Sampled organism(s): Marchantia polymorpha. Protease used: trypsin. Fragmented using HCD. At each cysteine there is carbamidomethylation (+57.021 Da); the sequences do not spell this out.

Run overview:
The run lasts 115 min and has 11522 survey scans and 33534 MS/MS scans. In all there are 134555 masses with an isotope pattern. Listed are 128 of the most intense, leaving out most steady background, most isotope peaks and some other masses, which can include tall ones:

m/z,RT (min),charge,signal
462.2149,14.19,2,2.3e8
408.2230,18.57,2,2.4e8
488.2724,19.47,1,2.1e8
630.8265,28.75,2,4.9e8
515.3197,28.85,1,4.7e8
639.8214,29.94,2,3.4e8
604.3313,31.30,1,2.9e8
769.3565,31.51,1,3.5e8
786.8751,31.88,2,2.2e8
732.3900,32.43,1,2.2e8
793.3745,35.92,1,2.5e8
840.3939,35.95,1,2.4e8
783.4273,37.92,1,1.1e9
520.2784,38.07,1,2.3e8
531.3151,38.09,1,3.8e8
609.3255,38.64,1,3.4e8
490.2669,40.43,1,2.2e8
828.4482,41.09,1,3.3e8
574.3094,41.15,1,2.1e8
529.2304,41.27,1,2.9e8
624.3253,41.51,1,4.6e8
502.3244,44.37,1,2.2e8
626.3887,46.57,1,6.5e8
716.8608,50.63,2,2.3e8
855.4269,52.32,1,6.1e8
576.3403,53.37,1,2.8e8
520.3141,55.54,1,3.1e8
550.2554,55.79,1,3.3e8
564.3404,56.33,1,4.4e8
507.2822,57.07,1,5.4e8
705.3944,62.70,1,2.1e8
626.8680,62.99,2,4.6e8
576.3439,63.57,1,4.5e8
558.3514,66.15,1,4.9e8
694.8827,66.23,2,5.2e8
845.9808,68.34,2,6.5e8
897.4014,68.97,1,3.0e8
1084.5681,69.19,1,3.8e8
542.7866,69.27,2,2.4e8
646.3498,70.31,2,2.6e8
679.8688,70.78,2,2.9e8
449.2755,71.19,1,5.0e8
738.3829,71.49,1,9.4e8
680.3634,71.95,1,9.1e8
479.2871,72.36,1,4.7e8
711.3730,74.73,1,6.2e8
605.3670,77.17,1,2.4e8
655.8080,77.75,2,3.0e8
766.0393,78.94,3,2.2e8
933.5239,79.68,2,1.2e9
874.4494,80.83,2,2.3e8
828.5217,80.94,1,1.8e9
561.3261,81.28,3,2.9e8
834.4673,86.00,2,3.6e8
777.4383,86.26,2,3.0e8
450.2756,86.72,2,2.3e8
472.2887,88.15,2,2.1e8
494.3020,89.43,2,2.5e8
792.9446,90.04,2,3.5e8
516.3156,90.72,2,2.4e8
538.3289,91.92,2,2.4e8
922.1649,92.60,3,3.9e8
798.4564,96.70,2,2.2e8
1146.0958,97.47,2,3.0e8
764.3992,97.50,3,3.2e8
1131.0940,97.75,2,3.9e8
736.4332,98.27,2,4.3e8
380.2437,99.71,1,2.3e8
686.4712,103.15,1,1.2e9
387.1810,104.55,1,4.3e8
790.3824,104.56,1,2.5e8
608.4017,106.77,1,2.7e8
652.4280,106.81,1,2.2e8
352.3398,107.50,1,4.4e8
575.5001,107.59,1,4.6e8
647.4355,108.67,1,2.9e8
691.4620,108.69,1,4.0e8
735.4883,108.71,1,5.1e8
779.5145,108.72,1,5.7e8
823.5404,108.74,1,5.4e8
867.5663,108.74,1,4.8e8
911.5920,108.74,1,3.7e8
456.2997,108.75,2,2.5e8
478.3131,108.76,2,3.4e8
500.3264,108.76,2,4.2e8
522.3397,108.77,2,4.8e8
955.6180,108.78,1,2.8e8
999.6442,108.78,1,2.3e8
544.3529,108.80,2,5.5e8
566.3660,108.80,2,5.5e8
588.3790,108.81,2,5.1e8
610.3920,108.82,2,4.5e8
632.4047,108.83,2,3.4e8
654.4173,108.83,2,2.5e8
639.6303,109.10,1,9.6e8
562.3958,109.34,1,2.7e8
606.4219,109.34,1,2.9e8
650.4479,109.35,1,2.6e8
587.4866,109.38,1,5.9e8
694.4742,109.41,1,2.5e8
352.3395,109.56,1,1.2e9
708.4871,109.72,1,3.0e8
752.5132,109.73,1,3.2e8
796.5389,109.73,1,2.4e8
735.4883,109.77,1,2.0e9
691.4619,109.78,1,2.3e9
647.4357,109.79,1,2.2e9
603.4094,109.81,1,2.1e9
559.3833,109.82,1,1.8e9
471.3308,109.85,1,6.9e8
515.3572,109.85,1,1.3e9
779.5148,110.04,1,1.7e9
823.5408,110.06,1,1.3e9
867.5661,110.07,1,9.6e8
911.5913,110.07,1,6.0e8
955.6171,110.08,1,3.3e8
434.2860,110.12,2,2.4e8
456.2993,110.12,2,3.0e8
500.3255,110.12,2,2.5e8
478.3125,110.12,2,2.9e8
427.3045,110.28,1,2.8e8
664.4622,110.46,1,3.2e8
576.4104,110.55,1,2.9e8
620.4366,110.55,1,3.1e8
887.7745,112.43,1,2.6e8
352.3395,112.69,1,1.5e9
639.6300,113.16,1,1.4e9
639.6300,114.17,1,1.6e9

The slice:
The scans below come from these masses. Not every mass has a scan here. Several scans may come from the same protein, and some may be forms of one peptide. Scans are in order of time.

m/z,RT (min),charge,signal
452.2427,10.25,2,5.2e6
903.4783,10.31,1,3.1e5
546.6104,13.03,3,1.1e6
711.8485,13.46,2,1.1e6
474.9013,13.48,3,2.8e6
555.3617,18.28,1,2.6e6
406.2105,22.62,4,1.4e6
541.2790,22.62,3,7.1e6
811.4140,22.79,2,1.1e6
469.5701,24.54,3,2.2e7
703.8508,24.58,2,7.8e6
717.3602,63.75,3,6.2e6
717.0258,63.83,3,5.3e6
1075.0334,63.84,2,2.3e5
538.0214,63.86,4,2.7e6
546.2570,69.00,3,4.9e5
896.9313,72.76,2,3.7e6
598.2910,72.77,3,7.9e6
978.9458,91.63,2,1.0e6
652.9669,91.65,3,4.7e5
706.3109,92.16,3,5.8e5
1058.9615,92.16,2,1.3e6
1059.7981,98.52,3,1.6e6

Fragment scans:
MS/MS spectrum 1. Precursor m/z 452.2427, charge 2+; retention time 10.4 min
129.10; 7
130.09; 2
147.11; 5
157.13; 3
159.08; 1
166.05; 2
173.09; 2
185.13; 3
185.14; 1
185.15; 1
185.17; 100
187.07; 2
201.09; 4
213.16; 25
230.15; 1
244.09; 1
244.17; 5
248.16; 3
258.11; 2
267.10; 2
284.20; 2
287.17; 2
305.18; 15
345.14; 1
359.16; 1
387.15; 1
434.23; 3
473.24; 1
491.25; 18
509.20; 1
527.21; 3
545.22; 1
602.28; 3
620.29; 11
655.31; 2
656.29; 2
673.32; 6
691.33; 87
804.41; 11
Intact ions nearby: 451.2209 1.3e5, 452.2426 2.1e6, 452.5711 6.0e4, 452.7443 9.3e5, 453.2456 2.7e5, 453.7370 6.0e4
Annotation:
mz,ion
185.17,a2
691.33,y7
213.16,b2
491.25,y5
305.18,y3
804.41,y8
620.29,y6
129.10,y1-H2O
673.32,y7-H2O
147.11,y1
201.09,internal AE
248.16,y2
602.28,y6-H2O
434.23,y4
187.07,internal EG
173.09,internal AE-CO
130.09,y1-NH3
258.11,internal AEG
284.20,b3
287.17,y3-H2O
473.24,y5-H2O
244.09,internal GEG
345.14,internal GEGT
387.15,internal AEGE
230.15,y2-H2O
159.08,internal GT
Rank 1: VIAEGEGTK (very strong, 99%)

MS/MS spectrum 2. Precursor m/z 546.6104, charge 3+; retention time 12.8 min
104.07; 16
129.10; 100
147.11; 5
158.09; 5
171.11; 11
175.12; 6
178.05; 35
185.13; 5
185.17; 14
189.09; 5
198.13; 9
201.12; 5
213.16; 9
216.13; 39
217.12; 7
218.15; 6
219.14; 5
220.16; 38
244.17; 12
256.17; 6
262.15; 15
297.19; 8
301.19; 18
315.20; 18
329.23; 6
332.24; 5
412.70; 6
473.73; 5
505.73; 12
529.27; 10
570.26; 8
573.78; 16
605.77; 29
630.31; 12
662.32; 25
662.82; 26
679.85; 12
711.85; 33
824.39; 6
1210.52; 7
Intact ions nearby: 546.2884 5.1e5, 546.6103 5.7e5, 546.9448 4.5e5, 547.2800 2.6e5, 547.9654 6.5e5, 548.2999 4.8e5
Annotation:
mz,ion
216.13,b2
711.85,y13++
605.77,y11++
662.82,y12++ M+1
662.32,y12++
315.20,b3
573.78,y11-CH4SO++
262.15,y2
679.85,y13-CH4SO++
630.31,y12-CH4SO++
505.73,y9++
198.13,b2-H2O
297.19,b3-H2O
570.26,y10++
824.39,y7
175.12,y1
412.70,y7++
473.73,y9-CH4SO++
158.09,y1-NH3
Rank 1: SKVIAEGEGTKM(+15.99)ESR (very strong, 99%)

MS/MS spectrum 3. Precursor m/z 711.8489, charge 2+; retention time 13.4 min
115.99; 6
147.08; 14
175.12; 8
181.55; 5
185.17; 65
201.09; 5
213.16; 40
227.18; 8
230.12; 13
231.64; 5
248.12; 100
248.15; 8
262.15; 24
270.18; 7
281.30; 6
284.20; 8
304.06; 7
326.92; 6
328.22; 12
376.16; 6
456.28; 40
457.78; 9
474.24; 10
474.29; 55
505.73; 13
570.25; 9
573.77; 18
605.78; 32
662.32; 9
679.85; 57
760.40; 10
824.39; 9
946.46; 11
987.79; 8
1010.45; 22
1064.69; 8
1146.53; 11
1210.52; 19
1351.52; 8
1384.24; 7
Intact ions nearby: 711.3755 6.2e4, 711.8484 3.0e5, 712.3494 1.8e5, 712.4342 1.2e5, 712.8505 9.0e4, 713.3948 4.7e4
Against scan 2, the neutral mass is about 215.13 Da lighter. The peaks in common include that scan's y1, y2, y7, y9++, y10++, y11++ and y12++.
Annotation:
mz,ion
185.17,a2
679.85,prec-CH4SO++
213.16,b2
605.78,y11++
262.15,y2
1010.45,y9
573.77,y11-CH4SO++
505.73,y9++
946.46,y9-CH4SO
760.40,y7-CH4SO
474.24,y4-CH4SO
824.39,y7
662.32,y12++
570.25,y10++
284.20,b3
175.12,y1
Rank 1: VIAEGEGTKM(+15.99)ESR (very strong, 99%)

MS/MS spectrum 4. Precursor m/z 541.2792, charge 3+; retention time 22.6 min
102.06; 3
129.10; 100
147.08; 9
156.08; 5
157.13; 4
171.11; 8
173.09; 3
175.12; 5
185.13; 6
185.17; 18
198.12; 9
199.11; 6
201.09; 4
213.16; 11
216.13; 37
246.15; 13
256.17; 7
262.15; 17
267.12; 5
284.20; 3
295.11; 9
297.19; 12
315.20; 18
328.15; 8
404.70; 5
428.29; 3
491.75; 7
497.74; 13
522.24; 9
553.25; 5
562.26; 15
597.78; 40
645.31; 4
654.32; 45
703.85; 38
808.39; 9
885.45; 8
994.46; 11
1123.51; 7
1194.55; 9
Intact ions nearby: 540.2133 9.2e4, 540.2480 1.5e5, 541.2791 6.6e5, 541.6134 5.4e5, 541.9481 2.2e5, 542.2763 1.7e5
Compared with scan 2, this peptide measures about 15.99 Da lighter. Recurring here: scan 2's b2, b3, y1 and y2. Shifted by that mass, divided by the ion's charge: scan 2's y7 to 808.39, y7++ to 404.70, y9++ to 497.74, y10++ to 562.26, y11++ to 597.78.
Annotation:
mz,ion
654.32,y12++
597.78,y11++
703.85,y13++
216.13,b2
315.20,b3
185.17,internal VI-CO
262.15,y2
562.26,y10++
497.74,y9++
297.19,b3-H2O
994.46,y9
213.16,internal VI
522.24,y4
1194.55,y11
198.12,b2-H2O
808.39,y7
1123.51,y10
199.11,b2-NH3
185.13,internal IA
404.70,y7++
175.12,y1
553.25,y10-H2O++
645.31,y12-H2O++
201.09,internal AE
157.13,internal IA-CO
428.29,b4
173.09,internal AE-CO
284.20,internal VIA
102.06,imm. E
Rank 1: SKVIAEGEGTKMESR (very strong, 99%)

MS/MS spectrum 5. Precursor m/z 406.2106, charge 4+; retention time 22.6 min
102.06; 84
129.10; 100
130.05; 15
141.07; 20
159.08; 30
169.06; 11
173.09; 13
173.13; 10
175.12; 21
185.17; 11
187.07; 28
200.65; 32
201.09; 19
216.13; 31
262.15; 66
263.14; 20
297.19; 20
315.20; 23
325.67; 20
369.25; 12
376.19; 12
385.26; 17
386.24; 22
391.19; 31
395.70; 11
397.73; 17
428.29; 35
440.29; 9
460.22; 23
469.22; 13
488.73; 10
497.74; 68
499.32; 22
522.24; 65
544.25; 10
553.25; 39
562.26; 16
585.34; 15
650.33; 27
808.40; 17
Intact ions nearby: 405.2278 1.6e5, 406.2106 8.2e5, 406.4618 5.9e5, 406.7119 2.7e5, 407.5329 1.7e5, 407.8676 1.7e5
The same neutral mass as scan 4, in a different charge state and at about the same time. The peaks in common include scan 4's b3, b4, y1, y2, y4, y7, y9++ and y10++.
Annotation:
mz,ion
102.06,imm. E
497.74,y9++
262.15,y2
522.24,y4
553.25,y10-H2O++
428.29,b4
391.19,y3
216.13,b2
159.08,internal GT
187.07,internal EG
650.33,y5
315.20,b3
460.22,y8-H2O++
499.32,b5
175.12,y1
141.07,internal GT-H2O
297.19,b3-H2O
325.67,y5++
201.09,internal AE
808.40,y7
562.26,y10++
173.09,internal AE-CO
469.22,y8++
376.19,y6++
169.06,internal EG-H2O
395.70,y7-H2O++
488.73,y9-H2O++
Rank 1: SKVIAEGEGTKMESR (very strong, 99%)

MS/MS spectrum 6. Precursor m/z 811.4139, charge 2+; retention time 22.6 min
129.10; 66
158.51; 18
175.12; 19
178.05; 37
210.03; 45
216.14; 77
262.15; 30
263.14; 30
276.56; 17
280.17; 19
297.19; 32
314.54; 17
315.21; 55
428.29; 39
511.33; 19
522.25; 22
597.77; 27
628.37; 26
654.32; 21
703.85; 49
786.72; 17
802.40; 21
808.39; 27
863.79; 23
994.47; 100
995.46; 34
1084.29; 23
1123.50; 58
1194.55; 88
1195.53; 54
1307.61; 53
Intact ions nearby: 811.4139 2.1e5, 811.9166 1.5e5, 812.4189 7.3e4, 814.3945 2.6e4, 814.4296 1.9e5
Same neutral mass as scan 5, at another charge and at about the same time. Shared peaks include that scan's b2, b3, b4, y1, y2 and y7.
Annotation:
mz,ion
994.47,y9
1194.55,y11
216.14,b2
1123.50,y10
315.21,b3
1307.61,y12
703.85,y13++
428.29,b4
297.19,b3-H2O
262.15,y2
597.77,y11++
808.39,y7
628.37,b6
802.40,prec-H2O++
654.32,y12++
175.12,y1
Rank 1: SKVIAEGEGTKMESR (very strong, 99%)

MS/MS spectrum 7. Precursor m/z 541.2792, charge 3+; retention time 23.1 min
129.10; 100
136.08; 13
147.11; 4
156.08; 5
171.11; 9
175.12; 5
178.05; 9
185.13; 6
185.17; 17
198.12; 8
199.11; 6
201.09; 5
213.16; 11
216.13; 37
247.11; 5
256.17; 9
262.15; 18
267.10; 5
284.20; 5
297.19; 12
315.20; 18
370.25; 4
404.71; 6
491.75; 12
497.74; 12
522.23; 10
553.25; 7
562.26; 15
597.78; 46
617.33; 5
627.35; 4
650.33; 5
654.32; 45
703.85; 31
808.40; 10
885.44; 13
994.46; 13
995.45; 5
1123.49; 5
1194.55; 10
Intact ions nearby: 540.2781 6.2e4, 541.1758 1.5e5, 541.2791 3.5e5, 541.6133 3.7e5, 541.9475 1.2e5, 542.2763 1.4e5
Same precursor as scan 4. The peaks in common include scan 4's y7++, y9, y9++, y10++, y11, y11++, y12++ and y13++.
Annotation:
mz,ion
597.78,y11++
654.32,y12++
216.13,b2
703.85,y13++
262.15,y2
315.20,b3
185.17,internal VI-CO
562.26,y10++
994.46,y9
497.74,y9++
297.19,b3-H2O
213.16,internal VI
808.40,y7
522.23,y4
1194.55,y11
198.12,b2-H2O
553.25,y10-H2O++
185.13,internal IA
404.71,y7++
199.11,b2-NH3
201.09,internal AE
284.20,internal VIA
175.12,y1
650.33,y5
Rank 1: SKVIAEGEGTKMESR (very strong, 99%)

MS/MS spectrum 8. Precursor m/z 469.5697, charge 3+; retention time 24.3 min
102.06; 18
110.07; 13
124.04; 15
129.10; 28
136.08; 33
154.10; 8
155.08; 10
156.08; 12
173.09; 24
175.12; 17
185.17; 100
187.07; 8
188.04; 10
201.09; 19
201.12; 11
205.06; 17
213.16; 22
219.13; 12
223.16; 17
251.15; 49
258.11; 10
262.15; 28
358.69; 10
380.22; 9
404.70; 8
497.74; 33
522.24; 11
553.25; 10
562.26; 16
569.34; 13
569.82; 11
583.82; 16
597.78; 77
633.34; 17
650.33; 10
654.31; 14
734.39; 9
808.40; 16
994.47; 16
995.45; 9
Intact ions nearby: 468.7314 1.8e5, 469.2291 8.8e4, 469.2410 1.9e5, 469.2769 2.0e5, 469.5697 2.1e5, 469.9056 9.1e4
Compared with scan 3, the neutral mass is about 16.00 Da lighter. Shared peaks include scan 3's b2, y1 and y2. Shifted by that mass, divided by the ion's charge: scan 3's y7 to 808.40, y9 to 994.47, y9++ to 497.74, y10++ to 562.26, y11++ to 597.78.
Annotation:
mz,ion
185.17,a2
597.78,y11++
497.74,y9++
262.15,y2
173.09,internal AE-CO
213.16,b2
201.09,internal AE
102.06,imm. E
175.12,y1
994.47,y9
562.26,y10++
808.40,y7
654.31,y12++
522.24,y4
553.25,y10-H2O++
258.11,internal AEG
650.33,y5
187.07,internal EG
404.70,y7++
Rank 1: VIAEGEGTKMESR (very strong, 99%)

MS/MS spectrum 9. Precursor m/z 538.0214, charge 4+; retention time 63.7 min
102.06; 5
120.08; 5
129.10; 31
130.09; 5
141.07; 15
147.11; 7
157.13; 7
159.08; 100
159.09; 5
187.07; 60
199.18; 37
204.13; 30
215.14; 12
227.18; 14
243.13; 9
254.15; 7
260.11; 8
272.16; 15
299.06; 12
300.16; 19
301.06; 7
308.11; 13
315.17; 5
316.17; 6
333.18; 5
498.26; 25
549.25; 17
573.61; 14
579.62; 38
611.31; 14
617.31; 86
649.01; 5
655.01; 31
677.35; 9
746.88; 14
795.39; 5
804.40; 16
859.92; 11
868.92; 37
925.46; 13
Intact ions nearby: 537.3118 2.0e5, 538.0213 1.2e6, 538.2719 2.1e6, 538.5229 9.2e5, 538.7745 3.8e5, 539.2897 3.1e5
Annotation:
mz,ion
159.08,a2
617.31,y17+++
187.07,b2
579.62,y16+++
199.18,internal LL-CO
868.92,y16++
129.10,y1-H2O
655.01,y18+++
204.13,y2
498.26,y14+++
300.16,b3
549.25,y5
804.40,y15++
272.16,a3
746.88,y14++
227.18,internal LL
925.46,y17++
215.14,internal LE-CO
859.92,y16-H2O++
677.35,y6
243.13,internal LE
147.11,y1
130.09,y1-NH3
102.06,imm. E
333.18,y3
315.17,y3-H2O
795.39,y15-H2O++
Rank 1: DALLEDLRASTGTEKSEEGK (very strong, 99%)

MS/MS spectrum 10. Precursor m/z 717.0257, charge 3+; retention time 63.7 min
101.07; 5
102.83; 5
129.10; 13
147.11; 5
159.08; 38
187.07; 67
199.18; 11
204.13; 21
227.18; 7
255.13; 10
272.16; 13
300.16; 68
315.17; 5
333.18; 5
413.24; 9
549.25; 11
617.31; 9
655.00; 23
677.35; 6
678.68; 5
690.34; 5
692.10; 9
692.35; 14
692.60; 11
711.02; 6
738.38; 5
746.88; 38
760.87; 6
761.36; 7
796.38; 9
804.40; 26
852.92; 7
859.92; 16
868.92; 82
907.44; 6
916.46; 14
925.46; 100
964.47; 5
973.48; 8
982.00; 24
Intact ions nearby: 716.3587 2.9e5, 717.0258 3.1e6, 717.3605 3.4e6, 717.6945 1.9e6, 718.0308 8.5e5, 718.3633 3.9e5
The same neutral mass as scan 9, at another charge and at about the same time. The peaks in common include scan 9's y5, y6, y14++, y15++, y16++, y17++, y17+++ and y18+++.
Annotation:
mz,ion
925.46,y17++
868.92,y16++
300.16,b3
187.07,b2
159.08,a2
746.88,y14++
804.40,y15++
982.00,y18++
655.00,y18+++
204.13,y2
859.92,y16-H2O++
916.46,y17-H2O++
129.10,y1-H2O
272.16,a3
199.18,internal LL-CO
549.25,y5
413.24,b4
617.31,y17+++
973.48,b18++
227.18,internal LL
677.35,y6
711.02,prec-H2O+++
907.44,y8
147.11,y1
333.18,y3
678.68,y19+++
315.17,y3-H2O
690.34,y13++
Rank 1: DALLEDLRASTGTEKSEEGK (very strong, 99%)

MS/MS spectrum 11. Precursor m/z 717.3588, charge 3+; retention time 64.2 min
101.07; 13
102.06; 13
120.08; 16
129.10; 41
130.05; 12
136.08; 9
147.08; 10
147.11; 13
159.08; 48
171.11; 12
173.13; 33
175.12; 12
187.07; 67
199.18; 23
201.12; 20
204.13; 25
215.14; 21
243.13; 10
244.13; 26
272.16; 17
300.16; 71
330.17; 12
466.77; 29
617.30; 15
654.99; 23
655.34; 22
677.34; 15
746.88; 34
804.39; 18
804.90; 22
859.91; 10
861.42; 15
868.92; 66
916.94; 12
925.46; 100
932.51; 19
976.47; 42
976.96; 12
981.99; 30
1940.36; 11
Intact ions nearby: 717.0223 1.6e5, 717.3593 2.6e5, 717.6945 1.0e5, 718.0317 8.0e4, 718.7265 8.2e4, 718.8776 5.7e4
Annotation:
mz,ion
925.46,y17++
300.16,b3
187.07,b2
868.92,y16++
159.08,a2
129.10,y1-H2O
746.88,y14++
981.99,y18++
204.13,y2
804.90,y15++ M+1
215.14,internal LE-CO
804.39,y15++
272.16,a3
617.30,y17+++
677.34,y6
147.11,y1
102.06,imm. E
916.94,y17-NH3++
330.17,y6-H2O++
243.13,internal LE
859.91,y16-H2O++
Rank 1: DALLEDLRASTGTEKSEEGK picked at isotope +1 (strong, 90%)

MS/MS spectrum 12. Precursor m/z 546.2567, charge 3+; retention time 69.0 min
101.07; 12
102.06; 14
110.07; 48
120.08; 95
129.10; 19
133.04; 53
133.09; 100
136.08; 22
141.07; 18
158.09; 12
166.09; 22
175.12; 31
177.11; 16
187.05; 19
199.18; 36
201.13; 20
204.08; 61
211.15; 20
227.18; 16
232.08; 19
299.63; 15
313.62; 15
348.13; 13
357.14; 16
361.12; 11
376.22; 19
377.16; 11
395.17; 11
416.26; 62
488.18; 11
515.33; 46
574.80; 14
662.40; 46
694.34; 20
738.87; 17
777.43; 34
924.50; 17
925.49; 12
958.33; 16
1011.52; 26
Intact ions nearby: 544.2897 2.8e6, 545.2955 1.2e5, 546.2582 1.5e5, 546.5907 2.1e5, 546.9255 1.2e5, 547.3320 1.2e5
Annotation:
mz,ion
120.08,imm. F
416.26,y3
204.08,a2
133.04,a1
110.07,imm. H
515.33,y4
662.40,y5
777.43,y6
175.12,y1
694.34,y11-H2O++
232.08,b2
924.50,y7
738.87,y12++
357.14,b6++
313.62,b5++
574.80,y9++
102.06,imm. E
348.13,b6-H2O++
158.09,y1-NH3
101.07,imm. Q
395.17,internal EQH
361.12,b3
488.18,b8++
377.16,internal EQH-H2O
Rank 1: CAEQHSFDFVQLR (very strong, 99%)

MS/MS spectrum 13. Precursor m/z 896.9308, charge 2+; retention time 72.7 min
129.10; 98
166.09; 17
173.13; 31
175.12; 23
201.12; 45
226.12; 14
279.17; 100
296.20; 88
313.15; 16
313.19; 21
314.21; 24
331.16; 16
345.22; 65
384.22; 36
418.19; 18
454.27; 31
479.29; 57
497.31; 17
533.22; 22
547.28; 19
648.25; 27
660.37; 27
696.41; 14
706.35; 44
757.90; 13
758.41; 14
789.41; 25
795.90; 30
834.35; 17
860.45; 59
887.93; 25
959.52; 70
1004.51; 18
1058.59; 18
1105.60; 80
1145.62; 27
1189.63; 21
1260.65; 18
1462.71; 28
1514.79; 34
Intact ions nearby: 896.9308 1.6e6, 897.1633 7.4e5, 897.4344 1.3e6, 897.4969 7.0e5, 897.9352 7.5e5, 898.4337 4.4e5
Annotation:
mz,ion
959.52,y9
345.22,y3
860.45,y8
201.12,internal LS
173.13,internal LS-CO
795.90,y15++
1462.71,y14
648.25,b6
660.37,y6
1145.62,y11
887.93,prec-H2O++
789.41,y7
175.12,y1
533.22,b5
547.28,y5
1260.65,y12
1058.59,y10
418.19,b4
834.35,b8
313.15,b3-H2O
331.16,b3
Rank 1: SDKSDDSVVAELSDGIR (very strong, 99%)

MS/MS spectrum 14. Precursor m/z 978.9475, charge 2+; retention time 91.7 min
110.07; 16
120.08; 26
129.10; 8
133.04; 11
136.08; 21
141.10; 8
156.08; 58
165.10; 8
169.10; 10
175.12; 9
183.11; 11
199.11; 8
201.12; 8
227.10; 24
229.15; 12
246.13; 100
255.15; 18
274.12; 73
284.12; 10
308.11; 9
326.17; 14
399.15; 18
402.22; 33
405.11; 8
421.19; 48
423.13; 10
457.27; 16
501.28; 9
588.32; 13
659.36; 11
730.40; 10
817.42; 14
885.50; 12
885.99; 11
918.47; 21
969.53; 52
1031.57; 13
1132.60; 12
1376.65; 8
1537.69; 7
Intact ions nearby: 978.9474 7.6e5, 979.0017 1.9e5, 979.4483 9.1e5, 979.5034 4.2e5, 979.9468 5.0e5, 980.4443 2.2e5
Annotation:
mz,ion
246.13,a2
274.12,b2
156.08,y1
421.19,b3
402.22,y3
120.08,imm. F
918.47,y9
255.15,y2
110.07,imm. H
817.42,y8
588.32,y5
1031.57,y10
1132.60,y11
133.04,a1
659.36,y6
423.13,internal FCD
730.40,y7
308.11,internal FC
501.28,y4
405.11,internal CDE
1537.69,b14-H2O
Rank 1: CLFCDETLTSAASVFVH (very strong, 99%)

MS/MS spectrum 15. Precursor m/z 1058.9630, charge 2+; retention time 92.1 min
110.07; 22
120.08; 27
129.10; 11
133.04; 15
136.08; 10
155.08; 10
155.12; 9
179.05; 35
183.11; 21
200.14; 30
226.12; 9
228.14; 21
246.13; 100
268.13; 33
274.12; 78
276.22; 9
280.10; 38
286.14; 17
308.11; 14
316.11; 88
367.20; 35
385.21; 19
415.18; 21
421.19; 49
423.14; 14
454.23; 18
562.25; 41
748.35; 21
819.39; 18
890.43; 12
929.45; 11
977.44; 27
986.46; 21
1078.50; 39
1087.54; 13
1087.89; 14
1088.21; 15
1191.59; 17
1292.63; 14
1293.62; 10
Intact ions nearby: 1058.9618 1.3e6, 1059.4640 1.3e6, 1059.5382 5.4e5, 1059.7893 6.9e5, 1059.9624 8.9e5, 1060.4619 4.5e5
Compared with scan 14, this peptide measures about 160.03 Da heavier. Recurring here: scan 14's b2 and b3. Moved by the same mass: that scan's y1 to 316.11 (y2 here), y2 to 415.18 (y3 here), y3 to 562.25 (y4 here), y5 to 748.35 (y6 here), y6 to 819.39 (y7 here).
Annotation:
mz,ion
246.13,a2
316.11,y2
274.12,b2
421.19,b3
562.25,y4
1078.50,y10
179.05,y1
977.44,y9
120.08,imm. F
110.07,imm. H
748.35,y6
415.18,y3
819.39,y7
1191.59,y11
133.04,a1
423.14,internal FCD
1292.63,y12
308.11,internal FC
890.43,y8
Rank 1: CLFCDETLTSAASVFVHC (very strong, 99%)

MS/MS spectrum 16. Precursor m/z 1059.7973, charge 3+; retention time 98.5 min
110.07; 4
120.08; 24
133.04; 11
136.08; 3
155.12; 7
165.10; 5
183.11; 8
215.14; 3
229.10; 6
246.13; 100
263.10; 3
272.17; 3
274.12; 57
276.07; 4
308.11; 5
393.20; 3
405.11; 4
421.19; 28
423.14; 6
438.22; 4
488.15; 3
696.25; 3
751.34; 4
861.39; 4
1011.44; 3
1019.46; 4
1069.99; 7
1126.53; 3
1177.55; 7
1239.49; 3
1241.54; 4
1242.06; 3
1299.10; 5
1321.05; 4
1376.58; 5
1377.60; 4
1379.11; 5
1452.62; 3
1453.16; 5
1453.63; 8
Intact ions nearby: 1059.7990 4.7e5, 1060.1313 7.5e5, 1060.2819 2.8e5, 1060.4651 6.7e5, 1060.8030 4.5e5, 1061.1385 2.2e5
Compared with scan 15, the neutral mass is about 1060.46 Da heavier. The peaks in common include scan 15's b2 and b3. Shifted by that mass: that scan's y1 to 1239.49 (y10 here), y2 to 1376.58 (y11 here).
Annotation:
mz,ion
246.13,a2
274.12,b2
421.19,b3
120.08,imm. F
133.04,a1
1069.99,y19++
423.14,internal FCD
308.11,internal FC
1379.11,y24++
1299.10,y23++
1376.58,y11
751.34,y6
110.07,imm. H
1019.46,y18++
276.07,internal CD
861.39,y14++
405.11,internal CDE
393.20,a3
215.14,internal TL
1126.53,y20++
1452.62,y25++
1239.49,y10
263.10,internal FD
696.25,b5
Rank 1: CLFCDETLTSAASVFVHCAEQHSFDFV (strong, 90%)

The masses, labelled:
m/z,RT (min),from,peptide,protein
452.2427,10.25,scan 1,VIAEGEGTK,Protein arginine N-methyltransferase domain-containing protein (A0AAF6BIF2)
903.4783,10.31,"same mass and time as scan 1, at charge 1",VIAEGEGTK,Protein arginine N-methyltransferase domain-containing protein (A0AAF6BIF2)
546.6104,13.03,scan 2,SKVIAEGEGTKM(+15.99)ESR,Protein arginine N-methyltransferase domain-containing protein (A0AAF6BIF2)
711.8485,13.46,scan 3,VIAEGEGTKM(+15.99)ESR,Protein arginine N-methyltransferase domain-containing protein (A0AAF6BIF2)
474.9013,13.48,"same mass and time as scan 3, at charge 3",VIAEGEGTKM(+15.99)ESR,Protein arginine N-methyltransferase domain-containing protein (A0AAF6BIF2)
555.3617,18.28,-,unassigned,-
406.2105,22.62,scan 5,SKVIAEGEGTKMESR,Protein arginine N-methyltransferase domain-containing protein (A0AAF6BIF2)
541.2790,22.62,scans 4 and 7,SKVIAEGEGTKMESR,Protein arginine N-methyltransferase domain-containing protein (A0AAF6BIF2)
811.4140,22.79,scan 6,SKVIAEGEGTKMESR,Protein arginine N-methyltransferase domain-containing protein (A0AAF6BIF2)
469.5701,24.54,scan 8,VIAEGEGTKMESR,Protein arginine N-methyltransferase domain-containing protein (A0AAF6BIF2)
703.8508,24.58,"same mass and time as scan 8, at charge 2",VIAEGEGTKMESR,Protein arginine N-methyltransferase domain-containing protein (A0AAF6BIF2)
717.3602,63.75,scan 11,DALLEDLRASTGTEKSEEGK picked at isotope +1,Protein arginine N-methyltransferase domain-containing protein (A0AAF6BIF2)
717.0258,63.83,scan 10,DALLEDLRASTGTEKSEEGK,Protein arginine N-methyltransferase domain-containing protein (A0AAF6BIF2)
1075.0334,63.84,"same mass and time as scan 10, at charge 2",DALLEDLRASTGTEKSEEGK,Protein arginine N-methyltransferase domain-containing protein (A0AAF6BIF2)
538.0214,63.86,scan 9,DALLEDLRASTGTEKSEEGK,Protein arginine N-methyltransferase domain-containing protein (A0AAF6BIF2)
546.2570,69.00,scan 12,CAEQHSFDFVQLR,Protein arginine N-methyltransferase domain-containing protein (A0AAF6BIF2)
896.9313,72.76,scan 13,SDKSDDSVVAELSDGIR,Protein arginine N-methyltransferase domain-containing protein (A0AAF6BIF2)
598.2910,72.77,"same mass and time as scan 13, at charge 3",SDKSDDSVVAELSDGIR,Protein arginine N-methyltransferase domain-containing protein (A0AAF6BIF2)
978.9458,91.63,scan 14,CLFCDETLTSAASVFVH,Protein arginine N-methyltransferase domain-containing protein (A0AAF6BIF2)
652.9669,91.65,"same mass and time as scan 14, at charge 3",CLFCDETLTSAASVFVH,Protein arginine N-methyltransferase domain-containing protein (A0AAF6BIF2)
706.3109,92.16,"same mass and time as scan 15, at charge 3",CLFCDETLTSAASVFVHC,Protein arginine N-methyltransferase domain-containing protein (A0AAF6BIF2)
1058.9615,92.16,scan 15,CLFCDETLTSAASVFVHC,Protein arginine N-methyltransferase domain-containing protein (A0AAF6BIF2)
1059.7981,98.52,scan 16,CLFCDETLTSAASVFVHCAEQHSFDFV,Protein arginine N-methyltransferase domain-containing protein (A0AAF6BIF2)

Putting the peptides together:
- Scans 1, 2, 3, 4, 5, 6, 7, 8, 9, 10, 11, 12, 13, 14, 15 and 16: 9 peptides of Protein arginine N-methyltransferase domain-containing protein (Mp_5g14740, A0AAF6BIF2). These scans cover residues 45-74, 102-121 and 167-198 of its 682 residues.